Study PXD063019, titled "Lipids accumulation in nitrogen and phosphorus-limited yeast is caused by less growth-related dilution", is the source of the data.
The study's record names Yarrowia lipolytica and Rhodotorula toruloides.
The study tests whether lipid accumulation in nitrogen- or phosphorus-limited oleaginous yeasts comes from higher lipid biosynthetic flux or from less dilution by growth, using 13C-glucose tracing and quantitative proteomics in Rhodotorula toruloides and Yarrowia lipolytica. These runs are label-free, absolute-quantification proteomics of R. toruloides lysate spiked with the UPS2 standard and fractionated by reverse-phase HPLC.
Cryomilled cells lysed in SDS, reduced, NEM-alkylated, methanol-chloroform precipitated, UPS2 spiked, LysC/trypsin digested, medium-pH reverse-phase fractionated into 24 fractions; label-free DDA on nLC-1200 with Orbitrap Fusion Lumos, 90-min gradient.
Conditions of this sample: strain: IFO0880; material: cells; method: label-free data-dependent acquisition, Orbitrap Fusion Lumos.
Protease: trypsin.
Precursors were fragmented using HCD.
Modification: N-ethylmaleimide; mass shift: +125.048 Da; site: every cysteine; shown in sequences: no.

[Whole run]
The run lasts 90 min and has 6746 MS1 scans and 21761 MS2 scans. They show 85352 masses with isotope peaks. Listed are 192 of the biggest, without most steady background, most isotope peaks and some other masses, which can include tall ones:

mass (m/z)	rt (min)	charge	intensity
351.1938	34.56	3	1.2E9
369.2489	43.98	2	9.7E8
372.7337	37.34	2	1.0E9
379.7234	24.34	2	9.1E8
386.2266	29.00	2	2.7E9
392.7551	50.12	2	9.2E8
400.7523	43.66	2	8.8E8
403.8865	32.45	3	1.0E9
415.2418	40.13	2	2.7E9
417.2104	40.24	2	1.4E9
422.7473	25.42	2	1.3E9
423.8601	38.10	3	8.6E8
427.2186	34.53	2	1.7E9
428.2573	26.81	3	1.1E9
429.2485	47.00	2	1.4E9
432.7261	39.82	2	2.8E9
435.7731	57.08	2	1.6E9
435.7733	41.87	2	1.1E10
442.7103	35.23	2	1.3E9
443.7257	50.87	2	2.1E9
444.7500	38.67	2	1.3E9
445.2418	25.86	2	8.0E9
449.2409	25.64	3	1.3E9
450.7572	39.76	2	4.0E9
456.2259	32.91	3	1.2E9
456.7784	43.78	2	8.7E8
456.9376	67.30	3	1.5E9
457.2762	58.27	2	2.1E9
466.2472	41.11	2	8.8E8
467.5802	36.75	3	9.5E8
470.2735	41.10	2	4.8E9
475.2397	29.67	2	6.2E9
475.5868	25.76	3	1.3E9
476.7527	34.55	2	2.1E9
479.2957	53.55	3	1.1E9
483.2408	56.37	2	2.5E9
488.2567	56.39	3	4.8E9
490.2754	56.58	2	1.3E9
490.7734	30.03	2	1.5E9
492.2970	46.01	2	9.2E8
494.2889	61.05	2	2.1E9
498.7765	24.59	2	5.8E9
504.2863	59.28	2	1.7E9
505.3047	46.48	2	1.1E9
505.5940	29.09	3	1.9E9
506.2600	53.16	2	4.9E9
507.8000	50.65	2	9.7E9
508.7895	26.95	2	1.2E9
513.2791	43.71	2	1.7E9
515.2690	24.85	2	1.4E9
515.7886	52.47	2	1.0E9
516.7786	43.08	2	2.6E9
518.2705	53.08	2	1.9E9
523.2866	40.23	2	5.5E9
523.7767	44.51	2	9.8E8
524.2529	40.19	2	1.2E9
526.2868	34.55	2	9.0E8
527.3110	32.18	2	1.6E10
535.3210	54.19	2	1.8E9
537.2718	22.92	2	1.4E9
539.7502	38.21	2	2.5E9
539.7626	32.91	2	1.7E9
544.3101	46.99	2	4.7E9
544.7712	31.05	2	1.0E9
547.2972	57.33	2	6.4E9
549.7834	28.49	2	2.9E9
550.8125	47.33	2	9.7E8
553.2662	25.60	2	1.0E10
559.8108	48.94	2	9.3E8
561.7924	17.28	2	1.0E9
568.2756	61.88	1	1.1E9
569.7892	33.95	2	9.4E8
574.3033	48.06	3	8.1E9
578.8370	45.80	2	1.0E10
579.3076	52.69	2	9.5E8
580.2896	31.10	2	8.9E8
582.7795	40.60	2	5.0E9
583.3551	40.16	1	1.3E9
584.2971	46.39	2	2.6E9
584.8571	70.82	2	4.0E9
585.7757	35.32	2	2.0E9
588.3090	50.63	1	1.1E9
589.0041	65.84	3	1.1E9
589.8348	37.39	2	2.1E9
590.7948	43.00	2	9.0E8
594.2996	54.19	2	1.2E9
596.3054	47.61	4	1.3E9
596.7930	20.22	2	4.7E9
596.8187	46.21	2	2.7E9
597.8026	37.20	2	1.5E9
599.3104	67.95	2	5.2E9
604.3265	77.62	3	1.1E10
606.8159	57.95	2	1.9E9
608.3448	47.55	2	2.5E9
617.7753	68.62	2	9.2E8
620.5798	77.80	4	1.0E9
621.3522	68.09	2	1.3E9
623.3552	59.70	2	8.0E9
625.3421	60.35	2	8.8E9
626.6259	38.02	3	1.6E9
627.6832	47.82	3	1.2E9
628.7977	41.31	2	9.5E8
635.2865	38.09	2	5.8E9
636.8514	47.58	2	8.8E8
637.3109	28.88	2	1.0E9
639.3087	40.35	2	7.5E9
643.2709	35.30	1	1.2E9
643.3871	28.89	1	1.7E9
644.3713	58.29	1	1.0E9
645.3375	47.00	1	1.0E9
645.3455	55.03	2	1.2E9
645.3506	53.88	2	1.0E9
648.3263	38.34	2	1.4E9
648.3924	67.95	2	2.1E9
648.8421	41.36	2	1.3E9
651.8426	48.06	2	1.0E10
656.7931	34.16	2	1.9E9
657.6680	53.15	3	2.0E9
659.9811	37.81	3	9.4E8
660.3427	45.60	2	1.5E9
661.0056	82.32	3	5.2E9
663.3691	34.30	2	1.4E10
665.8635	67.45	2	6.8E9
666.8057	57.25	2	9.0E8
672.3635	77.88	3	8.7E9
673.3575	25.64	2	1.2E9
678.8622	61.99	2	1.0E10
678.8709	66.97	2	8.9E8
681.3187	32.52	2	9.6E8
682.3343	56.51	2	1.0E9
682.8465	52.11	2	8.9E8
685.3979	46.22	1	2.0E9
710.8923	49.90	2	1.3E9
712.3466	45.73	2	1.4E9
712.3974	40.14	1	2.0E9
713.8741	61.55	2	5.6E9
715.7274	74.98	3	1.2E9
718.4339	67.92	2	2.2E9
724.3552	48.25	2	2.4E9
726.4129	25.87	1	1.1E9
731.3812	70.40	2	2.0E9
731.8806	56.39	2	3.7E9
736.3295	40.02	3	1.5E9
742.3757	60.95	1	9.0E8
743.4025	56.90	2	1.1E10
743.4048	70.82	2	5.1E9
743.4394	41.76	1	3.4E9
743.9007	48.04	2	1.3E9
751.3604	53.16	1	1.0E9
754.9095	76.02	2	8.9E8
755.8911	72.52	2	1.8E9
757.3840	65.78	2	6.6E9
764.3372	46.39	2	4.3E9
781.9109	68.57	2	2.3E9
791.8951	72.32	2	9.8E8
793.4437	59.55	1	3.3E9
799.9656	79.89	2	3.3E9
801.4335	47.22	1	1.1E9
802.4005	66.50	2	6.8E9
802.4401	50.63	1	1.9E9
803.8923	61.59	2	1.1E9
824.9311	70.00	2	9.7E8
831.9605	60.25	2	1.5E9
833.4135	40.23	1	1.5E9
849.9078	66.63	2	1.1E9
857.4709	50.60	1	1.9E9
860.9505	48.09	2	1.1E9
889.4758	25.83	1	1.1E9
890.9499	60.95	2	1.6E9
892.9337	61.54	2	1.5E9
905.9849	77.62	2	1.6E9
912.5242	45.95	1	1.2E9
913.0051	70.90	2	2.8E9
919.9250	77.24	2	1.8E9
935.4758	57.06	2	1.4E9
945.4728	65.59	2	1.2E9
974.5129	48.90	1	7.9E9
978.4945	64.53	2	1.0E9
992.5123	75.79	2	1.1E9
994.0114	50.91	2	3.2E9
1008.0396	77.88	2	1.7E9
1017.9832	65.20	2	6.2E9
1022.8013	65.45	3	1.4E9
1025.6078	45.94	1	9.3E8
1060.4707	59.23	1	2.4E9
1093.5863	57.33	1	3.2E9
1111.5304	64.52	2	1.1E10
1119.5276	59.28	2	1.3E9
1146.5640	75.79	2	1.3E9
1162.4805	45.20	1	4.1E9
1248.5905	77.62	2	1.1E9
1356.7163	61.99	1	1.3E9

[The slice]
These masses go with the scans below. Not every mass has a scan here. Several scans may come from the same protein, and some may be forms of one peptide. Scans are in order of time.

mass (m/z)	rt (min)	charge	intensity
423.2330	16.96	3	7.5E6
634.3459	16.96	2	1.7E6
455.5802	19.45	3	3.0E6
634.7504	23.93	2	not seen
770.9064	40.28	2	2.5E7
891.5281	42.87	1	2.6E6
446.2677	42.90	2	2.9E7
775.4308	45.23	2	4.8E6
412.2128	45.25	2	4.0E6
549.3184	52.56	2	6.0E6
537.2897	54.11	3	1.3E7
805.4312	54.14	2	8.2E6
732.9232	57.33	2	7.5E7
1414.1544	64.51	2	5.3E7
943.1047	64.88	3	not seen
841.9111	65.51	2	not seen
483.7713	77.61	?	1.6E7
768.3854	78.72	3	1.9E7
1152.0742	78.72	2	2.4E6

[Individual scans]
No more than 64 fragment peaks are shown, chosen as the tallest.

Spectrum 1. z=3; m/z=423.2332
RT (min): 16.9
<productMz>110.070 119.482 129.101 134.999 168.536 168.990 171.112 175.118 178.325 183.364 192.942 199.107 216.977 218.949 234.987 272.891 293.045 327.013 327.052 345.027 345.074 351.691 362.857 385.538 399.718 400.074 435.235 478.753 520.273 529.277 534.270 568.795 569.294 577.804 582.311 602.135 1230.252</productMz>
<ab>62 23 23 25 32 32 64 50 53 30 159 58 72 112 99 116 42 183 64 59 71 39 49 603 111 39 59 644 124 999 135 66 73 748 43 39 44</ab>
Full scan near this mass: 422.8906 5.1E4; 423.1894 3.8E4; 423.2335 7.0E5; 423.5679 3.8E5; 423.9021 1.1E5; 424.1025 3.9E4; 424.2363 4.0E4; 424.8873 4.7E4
Possible peptides: {"IPTSAAQGGPGRR": "98%"}
Ion assignments: 529.277 y11²⁺, 577.804 y12²⁺, 478.753 y10²⁺, 385.538 y12³⁺, 520.273 y11-H2O²⁺, 399.718 y8²⁺, 569.294 y12-NH3²⁺, 568.795 y12-H2O²⁺, 171.112 PT-CO internal, 435.235 y9²⁺, 199.107 PT internal, 175.118 y1, 582.311 y6-NH3

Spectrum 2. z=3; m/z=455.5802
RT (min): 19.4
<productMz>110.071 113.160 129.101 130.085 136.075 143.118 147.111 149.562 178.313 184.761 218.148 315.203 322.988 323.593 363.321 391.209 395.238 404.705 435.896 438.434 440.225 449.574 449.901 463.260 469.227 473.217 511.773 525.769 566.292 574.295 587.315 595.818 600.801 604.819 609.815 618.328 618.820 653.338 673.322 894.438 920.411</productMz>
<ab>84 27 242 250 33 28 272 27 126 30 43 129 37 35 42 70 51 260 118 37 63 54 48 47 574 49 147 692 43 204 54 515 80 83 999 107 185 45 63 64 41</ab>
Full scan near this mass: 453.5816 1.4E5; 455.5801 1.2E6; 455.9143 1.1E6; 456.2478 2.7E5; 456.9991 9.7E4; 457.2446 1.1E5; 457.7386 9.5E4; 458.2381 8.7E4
Possible peptides: {"RPADRPDELPAK": "99%"}
Ion assignments: 609.815 b11²⁺, 525.769 b9²⁺, 469.227 b8²⁺, 147.111 y1, 404.705 b7²⁺, 130.085 y1-NH3, 129.101 y1-H2O, 574.295 b10²⁺, 315.203 y3, 604.819 y11²⁺, 440.225 b4, 449.574 prec-H2O³⁺, 449.901 prec-NH3³⁺, 463.260 y8²⁺, 218.148 y2

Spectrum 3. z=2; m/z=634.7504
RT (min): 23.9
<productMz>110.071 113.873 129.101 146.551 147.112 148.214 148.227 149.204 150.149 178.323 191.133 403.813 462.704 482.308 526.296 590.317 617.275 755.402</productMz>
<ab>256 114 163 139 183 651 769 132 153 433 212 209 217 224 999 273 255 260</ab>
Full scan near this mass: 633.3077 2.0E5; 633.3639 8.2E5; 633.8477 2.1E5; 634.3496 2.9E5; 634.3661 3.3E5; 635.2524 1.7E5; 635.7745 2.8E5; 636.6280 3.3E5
Possible peptides: no reliable match

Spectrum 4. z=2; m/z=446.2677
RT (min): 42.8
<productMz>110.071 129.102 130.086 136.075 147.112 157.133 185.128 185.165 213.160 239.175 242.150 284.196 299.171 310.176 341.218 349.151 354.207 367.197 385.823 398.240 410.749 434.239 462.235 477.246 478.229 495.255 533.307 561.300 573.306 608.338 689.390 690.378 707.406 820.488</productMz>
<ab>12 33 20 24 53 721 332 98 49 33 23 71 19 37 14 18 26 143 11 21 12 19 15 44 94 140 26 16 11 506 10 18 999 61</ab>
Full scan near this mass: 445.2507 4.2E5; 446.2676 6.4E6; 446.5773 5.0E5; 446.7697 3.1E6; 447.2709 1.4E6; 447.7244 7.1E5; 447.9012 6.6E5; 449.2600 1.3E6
Possible peptides: {"ALVLQGYK": "99%"}
Ion assignments: 707.406 y6, 157.133 a2, 608.338 y5, 185.128 b2, 367.197 y3, 495.255 y4, 185.165 LV-CO internal, 478.229 y4-NH3, 284.196 b3, 820.488 y7, 147.112 y1, 213.160 LV internal, 477.246 y4-H2O, 310.176 y2, 129.102 y1-H2O, 354.207 y6²⁺, 136.075 Imm-Y, 242.150 LQ internal, 398.240 VLQG internal, 130.086 y1-NH3, 299.171 LQG internal, 690.378 y6-NH3, 349.151 QGY internal, 462.235 LQGY internal, 341.218 VLQ internal, 410.749 y7²⁺

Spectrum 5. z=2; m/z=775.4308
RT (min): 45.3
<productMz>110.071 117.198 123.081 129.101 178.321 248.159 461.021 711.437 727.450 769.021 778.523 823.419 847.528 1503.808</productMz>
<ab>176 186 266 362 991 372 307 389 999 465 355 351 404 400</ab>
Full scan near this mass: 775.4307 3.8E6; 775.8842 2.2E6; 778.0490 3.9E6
Possible peptides: {"LRGSTLVPYSEVTK": "60%"}
Ion assignments: 727.450 b7, 248.159 y2, 129.101 y1-H2O, 823.419 y7

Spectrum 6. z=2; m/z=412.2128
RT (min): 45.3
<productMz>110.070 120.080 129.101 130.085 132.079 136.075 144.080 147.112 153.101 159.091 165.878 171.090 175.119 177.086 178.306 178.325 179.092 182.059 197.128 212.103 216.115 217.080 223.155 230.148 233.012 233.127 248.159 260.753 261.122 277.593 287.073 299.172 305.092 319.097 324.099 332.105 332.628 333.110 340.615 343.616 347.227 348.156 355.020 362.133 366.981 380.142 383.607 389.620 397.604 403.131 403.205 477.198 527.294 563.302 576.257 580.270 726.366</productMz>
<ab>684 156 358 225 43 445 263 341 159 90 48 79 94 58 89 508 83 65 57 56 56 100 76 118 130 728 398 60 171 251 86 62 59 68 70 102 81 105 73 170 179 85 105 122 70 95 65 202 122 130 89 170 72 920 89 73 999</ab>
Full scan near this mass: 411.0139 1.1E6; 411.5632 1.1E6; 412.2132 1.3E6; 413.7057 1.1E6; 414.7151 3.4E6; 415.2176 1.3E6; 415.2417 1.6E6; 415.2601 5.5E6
Possible peptides: {"PYSEVTK": "99%"}
Ion assignments: 726.366 y6, 563.302 y5, 233.127 a2, 136.075 Imm-Y, 248.159 y2, 129.101 y1-H2O, 147.112 y1, 130.085 y1-NH3, 347.227 y3, 261.122 b2, 477.198 b4, 362.133 YSE-H2O internal, 230.148 y2-H2O, 217.080 SE internal, 380.142 YSE internal, 576.257 b5, 403.205 prec-H2O²⁺, 348.156 b3

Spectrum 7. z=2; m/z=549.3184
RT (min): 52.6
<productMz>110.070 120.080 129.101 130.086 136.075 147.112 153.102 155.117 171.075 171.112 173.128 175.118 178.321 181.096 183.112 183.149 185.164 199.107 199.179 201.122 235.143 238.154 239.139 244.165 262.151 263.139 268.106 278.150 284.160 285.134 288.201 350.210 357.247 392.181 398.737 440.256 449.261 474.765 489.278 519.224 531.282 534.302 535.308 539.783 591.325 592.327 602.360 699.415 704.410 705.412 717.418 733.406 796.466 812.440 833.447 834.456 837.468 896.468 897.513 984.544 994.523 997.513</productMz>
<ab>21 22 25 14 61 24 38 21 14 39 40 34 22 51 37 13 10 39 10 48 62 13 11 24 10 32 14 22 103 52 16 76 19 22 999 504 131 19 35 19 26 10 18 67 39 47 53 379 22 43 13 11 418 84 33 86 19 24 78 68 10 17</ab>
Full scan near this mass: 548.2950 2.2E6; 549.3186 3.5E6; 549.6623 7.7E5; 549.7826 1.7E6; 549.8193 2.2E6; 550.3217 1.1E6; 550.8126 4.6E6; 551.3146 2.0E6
Possible peptides: {"LSTPPINLSR": "99%"}
Ion assignments: 398.737 y7²⁺, 440.256 y8-H2O²⁺, 796.466 y7, 699.415 y6, 449.261 y8²⁺, 284.160 b3-H2O, 897.513 y8, 350.210 y6²⁺, 984.544 y9, 602.360 y5, 181.096 TP-H2O internal, 201.122 b2, 173.128 a2, 171.112 TP-CO internal, 199.107 TP internal, 183.112 b2-H2O, 489.278 y4, 175.118 y1, 262.151 y2

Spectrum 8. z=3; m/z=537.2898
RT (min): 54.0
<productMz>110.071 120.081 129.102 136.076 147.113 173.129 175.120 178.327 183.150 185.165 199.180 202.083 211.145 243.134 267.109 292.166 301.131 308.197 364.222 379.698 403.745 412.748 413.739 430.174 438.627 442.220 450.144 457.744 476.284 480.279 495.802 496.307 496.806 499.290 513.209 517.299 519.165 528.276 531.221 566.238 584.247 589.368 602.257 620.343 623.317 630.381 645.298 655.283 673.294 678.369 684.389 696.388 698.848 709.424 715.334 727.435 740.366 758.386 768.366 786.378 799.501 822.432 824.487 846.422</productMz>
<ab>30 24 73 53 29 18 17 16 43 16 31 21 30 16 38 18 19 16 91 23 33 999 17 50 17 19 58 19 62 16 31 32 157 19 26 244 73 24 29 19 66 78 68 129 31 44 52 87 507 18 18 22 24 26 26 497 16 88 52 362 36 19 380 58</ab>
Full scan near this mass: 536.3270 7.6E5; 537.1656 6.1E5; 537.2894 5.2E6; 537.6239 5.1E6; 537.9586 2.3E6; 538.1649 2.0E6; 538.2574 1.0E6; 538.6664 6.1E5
Possible peptides: {"EHYTAALPPLPATTK": "99%"}
Ion assignments: 412.748 y8²⁺, 673.294 b6, 727.435 y7, 824.487 y8, 786.378 b7, 517.299 y5, 364.222 y7²⁺, 758.386 a7, 655.283 b6-H2O, 129.102 y1-H2O, 602.257 b5, 584.247 b5-H2O, 476.284 PPLPA internal, 136.076 Imm-Y, 768.366 b7-H2O, 645.298 a6, 430.174 b3, 630.381 y6, 183.150 LP-CO internal, 267.109 b2, 403.745 y8-H2O²⁺, 496.307 y10-H2O²⁺+i, 495.802 y10-H2O²⁺, 110.071 Imm-H, 211.145 LP internal, 147.113 y1, 531.221 b4, 513.209 b4-H2O, 709.424 y7-H2O, 499.290 y5-H2O, 301.131 HY internal, 442.220 b8²⁺, 480.279 PLPAT internal, 308.197 LPP internal

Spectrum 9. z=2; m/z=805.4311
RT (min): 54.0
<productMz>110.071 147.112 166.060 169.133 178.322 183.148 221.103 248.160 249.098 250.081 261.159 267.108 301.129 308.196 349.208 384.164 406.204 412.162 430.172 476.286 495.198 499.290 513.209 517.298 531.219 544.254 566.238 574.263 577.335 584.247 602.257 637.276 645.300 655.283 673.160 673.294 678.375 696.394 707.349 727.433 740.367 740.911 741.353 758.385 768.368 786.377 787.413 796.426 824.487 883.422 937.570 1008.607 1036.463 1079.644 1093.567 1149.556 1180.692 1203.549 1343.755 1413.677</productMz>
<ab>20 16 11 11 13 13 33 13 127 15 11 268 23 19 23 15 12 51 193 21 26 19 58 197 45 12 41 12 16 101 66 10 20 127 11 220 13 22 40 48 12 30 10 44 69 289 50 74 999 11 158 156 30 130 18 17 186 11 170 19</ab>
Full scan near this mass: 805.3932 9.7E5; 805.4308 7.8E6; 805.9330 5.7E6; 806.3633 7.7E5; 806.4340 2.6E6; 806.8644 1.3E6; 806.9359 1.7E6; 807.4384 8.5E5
The same neutral mass as scan 8, in a different charge state and at about the same time. The peaks in common include scan 8's b4, b5, b6, b7, y1, y5, y7 and y8.
Possible peptides: {"EHYTAALPPLPATTK": "99%"}
Ion assignments: 824.487 y8, 786.377 b7, 267.108 b2, 673.294 b6, 517.298 y5, 430.172 b3, 1180.692 y12, 1343.755 y13, 937.570 y9, 1008.607 y10, 1079.644 y11, 249.098 b2-H2O, 655.283 b6-H2O, 584.247 b5-H2O, 796.426 prec-H2O²⁺, 768.368 b7-H2O, 602.257 b5, 513.209 b4-H2O, 412.162 b3-H2O, 727.433 y7, 531.219 b4, 758.385 a7, 740.911 y14²⁺, 349.208 y3, 301.129 HY internal, 476.286 PPLPA internal, 645.300 a6, 110.071 Imm-H, 308.196 LPP internal, 499.290 y5-H2O, 1093.567 b10, 577.335 PPLPAT internal, 147.112 y1, 248.160 y2, 574.263 a5, 883.422 b8

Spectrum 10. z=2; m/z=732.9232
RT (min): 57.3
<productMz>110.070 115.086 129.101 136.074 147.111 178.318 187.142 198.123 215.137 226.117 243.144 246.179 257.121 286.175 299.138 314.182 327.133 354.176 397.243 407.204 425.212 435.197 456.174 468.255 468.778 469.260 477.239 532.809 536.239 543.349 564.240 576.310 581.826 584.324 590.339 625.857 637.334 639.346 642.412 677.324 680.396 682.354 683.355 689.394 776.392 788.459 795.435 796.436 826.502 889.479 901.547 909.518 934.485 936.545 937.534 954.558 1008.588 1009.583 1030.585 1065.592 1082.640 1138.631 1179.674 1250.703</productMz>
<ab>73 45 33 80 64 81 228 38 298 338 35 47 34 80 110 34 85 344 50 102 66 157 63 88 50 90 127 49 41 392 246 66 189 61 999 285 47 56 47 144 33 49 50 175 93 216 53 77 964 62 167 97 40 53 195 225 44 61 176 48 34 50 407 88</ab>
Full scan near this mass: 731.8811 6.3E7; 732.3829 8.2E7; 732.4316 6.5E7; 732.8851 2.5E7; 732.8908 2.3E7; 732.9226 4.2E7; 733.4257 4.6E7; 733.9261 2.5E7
Possible peptides: {"TLAPQQPSVPSLVK": "99%"}
Ion assignments: 590.339 y11²⁺, 826.502 y8, 1179.674 y11, 543.349 y5, 354.176 PQQ internal, 226.117 PQ internal, 215.137 b2, 625.857 y12²⁺, 187.142 a2, 954.558 y9, 937.534 y9-NH3, 581.826 y11-NH3²⁺, 1250.703 y12, 286.175 b3, 425.212 APQQ internal, 147.111 y1, 639.346 b6, 936.545 y9-H2O, 468.778 y9-H2O²⁺, 397.243 VPSL internal, 532.809 y10-H2O²⁺, 1065.592 y10-NH3, 246.179 y2, 642.412 y6, 198.123 PQ-CO internal, 129.101 y1-H2O
Apparently also in the isolation window: YYEVILVDPSHK, 2+, precursor 731.88. Ions: 327.133 b2, 456.174 b3, 468.255 y4, 682.354 y6, 795.435 y7

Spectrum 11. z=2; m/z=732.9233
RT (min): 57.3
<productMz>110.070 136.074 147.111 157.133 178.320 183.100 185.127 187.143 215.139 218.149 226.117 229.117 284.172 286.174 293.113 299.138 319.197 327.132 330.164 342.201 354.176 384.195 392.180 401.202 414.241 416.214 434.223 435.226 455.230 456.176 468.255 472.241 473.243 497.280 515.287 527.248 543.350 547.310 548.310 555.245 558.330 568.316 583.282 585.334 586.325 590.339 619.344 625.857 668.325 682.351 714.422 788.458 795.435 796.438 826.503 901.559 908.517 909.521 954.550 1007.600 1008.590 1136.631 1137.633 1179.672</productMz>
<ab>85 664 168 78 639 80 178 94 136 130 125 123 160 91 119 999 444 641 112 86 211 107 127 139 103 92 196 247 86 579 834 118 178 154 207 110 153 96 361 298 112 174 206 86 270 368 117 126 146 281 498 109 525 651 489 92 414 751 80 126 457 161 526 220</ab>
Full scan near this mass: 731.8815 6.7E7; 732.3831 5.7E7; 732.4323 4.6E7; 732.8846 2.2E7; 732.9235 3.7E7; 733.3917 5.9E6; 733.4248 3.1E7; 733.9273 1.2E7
The same precursor as scan 10 and at about the same time. Recurring here: that scan's b3, y1, y5, y8, y9, y11, y11²⁺ and y12²⁺.
Possible peptides: {"TLAPQQPSVPSLVK": "90%"}
Ion assignments: 826.503 y8, 590.339 y11²⁺, 1179.672 y11, 147.111 y1, 543.350 y5, 215.139 b2, 625.857 y12²⁺, 187.143 a2, 286.174 b3, 954.550 y9
Apparently also in the isolation window: YYEVILVDPSHK, 2+, precursor 731.88. Ions: 284.172 y2, 327.132 b2, 456.176 b3, 468.255 y4, 555.245 b4, 583.282 y5, 668.325 b5, 682.351 y6, 795.435 y7, 908.517 y8, 1136.631 y10

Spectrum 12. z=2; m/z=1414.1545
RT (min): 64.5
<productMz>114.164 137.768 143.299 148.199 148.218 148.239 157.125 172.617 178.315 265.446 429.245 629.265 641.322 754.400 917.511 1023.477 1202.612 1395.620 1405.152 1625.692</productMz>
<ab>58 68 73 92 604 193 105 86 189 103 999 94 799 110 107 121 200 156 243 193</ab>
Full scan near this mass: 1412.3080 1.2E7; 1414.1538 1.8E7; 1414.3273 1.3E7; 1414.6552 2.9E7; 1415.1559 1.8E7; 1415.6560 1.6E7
Possible peptides: {"SSFFTGSAHTLGSDETPSTYIPDPNAK": "60%"}
Ion assignments: 429.245 y4, 641.322 y6, 1405.152 prec-H2O²⁺, 1202.612 y11, 1625.692 b16, 1395.620 b14, 754.400 y7

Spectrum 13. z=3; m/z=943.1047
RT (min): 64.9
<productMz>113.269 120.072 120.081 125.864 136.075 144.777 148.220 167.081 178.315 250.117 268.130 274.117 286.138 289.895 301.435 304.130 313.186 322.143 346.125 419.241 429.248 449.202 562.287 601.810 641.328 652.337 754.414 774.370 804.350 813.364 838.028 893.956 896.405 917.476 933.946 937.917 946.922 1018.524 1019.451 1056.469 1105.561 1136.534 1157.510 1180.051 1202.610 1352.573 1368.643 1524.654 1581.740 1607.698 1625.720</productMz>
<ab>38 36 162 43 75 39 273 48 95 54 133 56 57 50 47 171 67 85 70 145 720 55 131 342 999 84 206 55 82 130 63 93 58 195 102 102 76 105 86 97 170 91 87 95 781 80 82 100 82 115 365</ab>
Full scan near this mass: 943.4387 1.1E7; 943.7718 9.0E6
Possible peptides: {"SSFFTGSAHTLGSDETPSTYIPDPNAK": "90%"}
Ion assignments: 641.328 y6, 1202.610 y11, 429.248 y4, 1625.720 b16, 601.810 y11²⁺, 754.414 y7, 917.476 y8, 304.130 b3-H2O, 1105.561 y10, 120.081 Imm-F, 562.287 PSTYI internal, 813.364 b16²⁺, 1607.698 b16-H2O, 1018.524 y9, 1524.654 b15, 1180.051 y23²⁺, 1136.534 b11, 322.143 b3, 652.337 y12²⁺, 804.350 b16-H2O²⁺, 946.922 b19-H2O²⁺, 136.075 Imm-Y, 346.125 DET internal, 896.405 b18-H2O²⁺, 774.370 y14²⁺

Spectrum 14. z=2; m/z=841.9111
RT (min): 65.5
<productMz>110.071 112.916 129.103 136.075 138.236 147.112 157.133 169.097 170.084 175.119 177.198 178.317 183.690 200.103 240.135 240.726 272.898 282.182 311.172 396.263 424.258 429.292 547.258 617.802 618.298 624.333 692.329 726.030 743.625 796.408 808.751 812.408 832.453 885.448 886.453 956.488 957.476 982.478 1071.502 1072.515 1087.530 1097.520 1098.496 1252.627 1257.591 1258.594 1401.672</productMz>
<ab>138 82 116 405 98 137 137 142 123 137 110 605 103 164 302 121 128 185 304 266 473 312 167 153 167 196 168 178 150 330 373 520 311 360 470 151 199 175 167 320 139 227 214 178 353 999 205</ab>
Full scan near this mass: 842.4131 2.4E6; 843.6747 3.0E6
Possible peptides: none found

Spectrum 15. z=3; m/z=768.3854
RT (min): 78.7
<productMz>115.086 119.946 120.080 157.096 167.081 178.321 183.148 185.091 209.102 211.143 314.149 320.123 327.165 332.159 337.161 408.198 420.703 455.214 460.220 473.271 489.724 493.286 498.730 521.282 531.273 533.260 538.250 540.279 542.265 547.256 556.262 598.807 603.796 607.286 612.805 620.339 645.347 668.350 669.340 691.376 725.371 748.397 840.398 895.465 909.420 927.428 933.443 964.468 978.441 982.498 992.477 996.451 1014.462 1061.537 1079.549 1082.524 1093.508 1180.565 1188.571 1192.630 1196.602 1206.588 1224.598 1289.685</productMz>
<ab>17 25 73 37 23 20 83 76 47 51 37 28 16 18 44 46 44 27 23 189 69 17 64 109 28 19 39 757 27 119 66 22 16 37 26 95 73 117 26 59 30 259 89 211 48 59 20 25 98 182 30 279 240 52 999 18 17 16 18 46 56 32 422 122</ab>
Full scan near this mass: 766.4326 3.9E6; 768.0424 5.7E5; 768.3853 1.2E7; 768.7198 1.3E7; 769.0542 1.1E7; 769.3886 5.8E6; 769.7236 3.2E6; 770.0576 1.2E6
Possible peptides: {"AHQALFGDSSPLPSFGAFPSAAK": "99%"}
Ion assignments: 1079.549 y11, 540.279 y11²⁺, 1224.598 b12, 996.451 b10-H2O, 748.397 y8, 1014.462 b10, 895.465 y9, 473.271 y5, 982.498 y10, 1289.685 y13, 547.256 b11-H2O²⁺, 668.350 b6, 521.282 b5, 620.339 y6, 840.398 b8, 183.148 PL-CO internal, 185.091 SP internal, 120.080 Imm-F, 645.347 y13²⁺, 556.262 b11²⁺, 498.730 b10-H2O²⁺, 927.428 b9, 691.376 y7, 1196.602 a12, 1061.537 y11-H2O, 211.143 PL internal, 909.420 b9-H2O, 209.102 b2, 408.198 b4, 1192.630 y12, 337.161 b3, 420.703 b8²⁺, 157.096 SP-CO internal, 607.286 PSFGAF internal, 314.149 PSF-H2O internal, 1206.588 b12-H2O, 725.371 b7, 531.273 y11-H2O²⁺, 320.123 FGD internal, 455.214 b9-H2O²⁺, 612.805 b12²⁺, 964.468 b19²⁺, 167.081 SP-H2O internal, 460.220 PSFGA internal, 332.159 PSF internal, 1093.508 b11-H2O, 493.286 a5, 603.796 b12-H2O²⁺, 327.165 PSAA internal

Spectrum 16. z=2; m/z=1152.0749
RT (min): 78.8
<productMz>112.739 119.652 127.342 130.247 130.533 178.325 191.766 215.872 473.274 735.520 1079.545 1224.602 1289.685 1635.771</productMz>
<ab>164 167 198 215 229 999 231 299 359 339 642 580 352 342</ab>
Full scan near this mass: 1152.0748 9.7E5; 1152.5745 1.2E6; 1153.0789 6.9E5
The same neutral mass as scan 15, in a different charge state and at about the same time. Shared peaks include that scan's b12, y5, y11 and y13.
Possible peptides: {"AHQALFGDSSPLPSFGAFPSAAK": "60%"}
Ion assignments: 1079.545 y11, 1224.602 b12, 473.274 y5, 1289.685 y13, 1635.771 y17

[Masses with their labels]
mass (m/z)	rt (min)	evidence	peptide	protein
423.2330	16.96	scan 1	IPTSAAQGGPGRR	5'-deoxynucleotidase (A0A0K3CJM1)
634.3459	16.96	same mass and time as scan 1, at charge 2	IPTSAAQGGPGRR	5'-deoxynucleotidase (A0A0K3CJM1)
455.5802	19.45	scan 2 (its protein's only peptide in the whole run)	RPADRPDELPAK	RNA polymerase II transcription factor SIII (Elongin) subunit A-domain containing protein (A0A2S9ZZS4) (rests on one peptide)
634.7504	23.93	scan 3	unknown	-
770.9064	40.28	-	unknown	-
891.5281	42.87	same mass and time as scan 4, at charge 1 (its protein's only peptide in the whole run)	ALVLQGYK	NAD dependent oxidoreductase (A0A511KGB8) (rests on one peptide)
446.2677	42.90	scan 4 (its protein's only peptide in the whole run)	ALVLQGYK	NAD dependent oxidoreductase (A0A511KGB8) (rests on one peptide)
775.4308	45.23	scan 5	LRGSTLVPYSEVTK (uncertain)	5'-deoxynucleotidase (A0A0K3CJM1), if the peptide is right
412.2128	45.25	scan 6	PYSEVTK	5'-deoxynucleotidase (A0A0K3CJM1)
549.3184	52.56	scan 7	LSTPPINLSR	Acyl-protein thioesterase 1 (A0A2T0A0C7)
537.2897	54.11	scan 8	EHYTAALPPLPATTK	Acyl-protein thioesterase 1 (A0A2T0A0C7)
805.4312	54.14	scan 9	EHYTAALPPLPATTK	Acyl-protein thioesterase 1 (A0A2T0A0C7)
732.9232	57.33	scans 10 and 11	TLAPQQPSVPSLVK	5'-deoxynucleotidase (A0A0K3CJM1)
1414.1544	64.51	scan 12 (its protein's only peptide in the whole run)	SSFFTGSAHTLGSDETPSTYIPDPNAK (uncertain)	UBX domain-containing protein 1 (A0A2S9ZYH1), if the peptide is right (rests on one peptide)
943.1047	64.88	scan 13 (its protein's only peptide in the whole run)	SSFFTGSAHTLGSDETPSTYIPDPNAK	UBX domain-containing protein 1 (A0A2S9ZYH1) (rests on one peptide)
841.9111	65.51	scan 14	unknown	-
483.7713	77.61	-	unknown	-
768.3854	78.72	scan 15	AHQALFGDSSPLPSFGAFPSAAK	5'-deoxynucleotidase (A0A0K3CJM1)
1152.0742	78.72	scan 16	AHQALFGDSSPLPSFGAFPSAAK (uncertain)	5'-deoxynucleotidase (A0A0K3CJM1), if the peptide is right

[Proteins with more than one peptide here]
- Scans 1, 6, 10, 11 and 15: 4 peptides of 5'-deoxynucleotidase (FGENESH: predicted gene_9.340, A0A0K3CJM1). These scans cover residues 435-447, 928-941, 1079-1101 and 1573-1579 of its 1681 residues. Scans 5 and 16 may belong here too.
- Scans 7, 8 and 9: 2 peptides of Acyl-protein thioesterase 1 (AAT19DRAFT_10299, A0A2T0A0C7). These scans cover residues 41-55 and 317-326 of its 437 residues.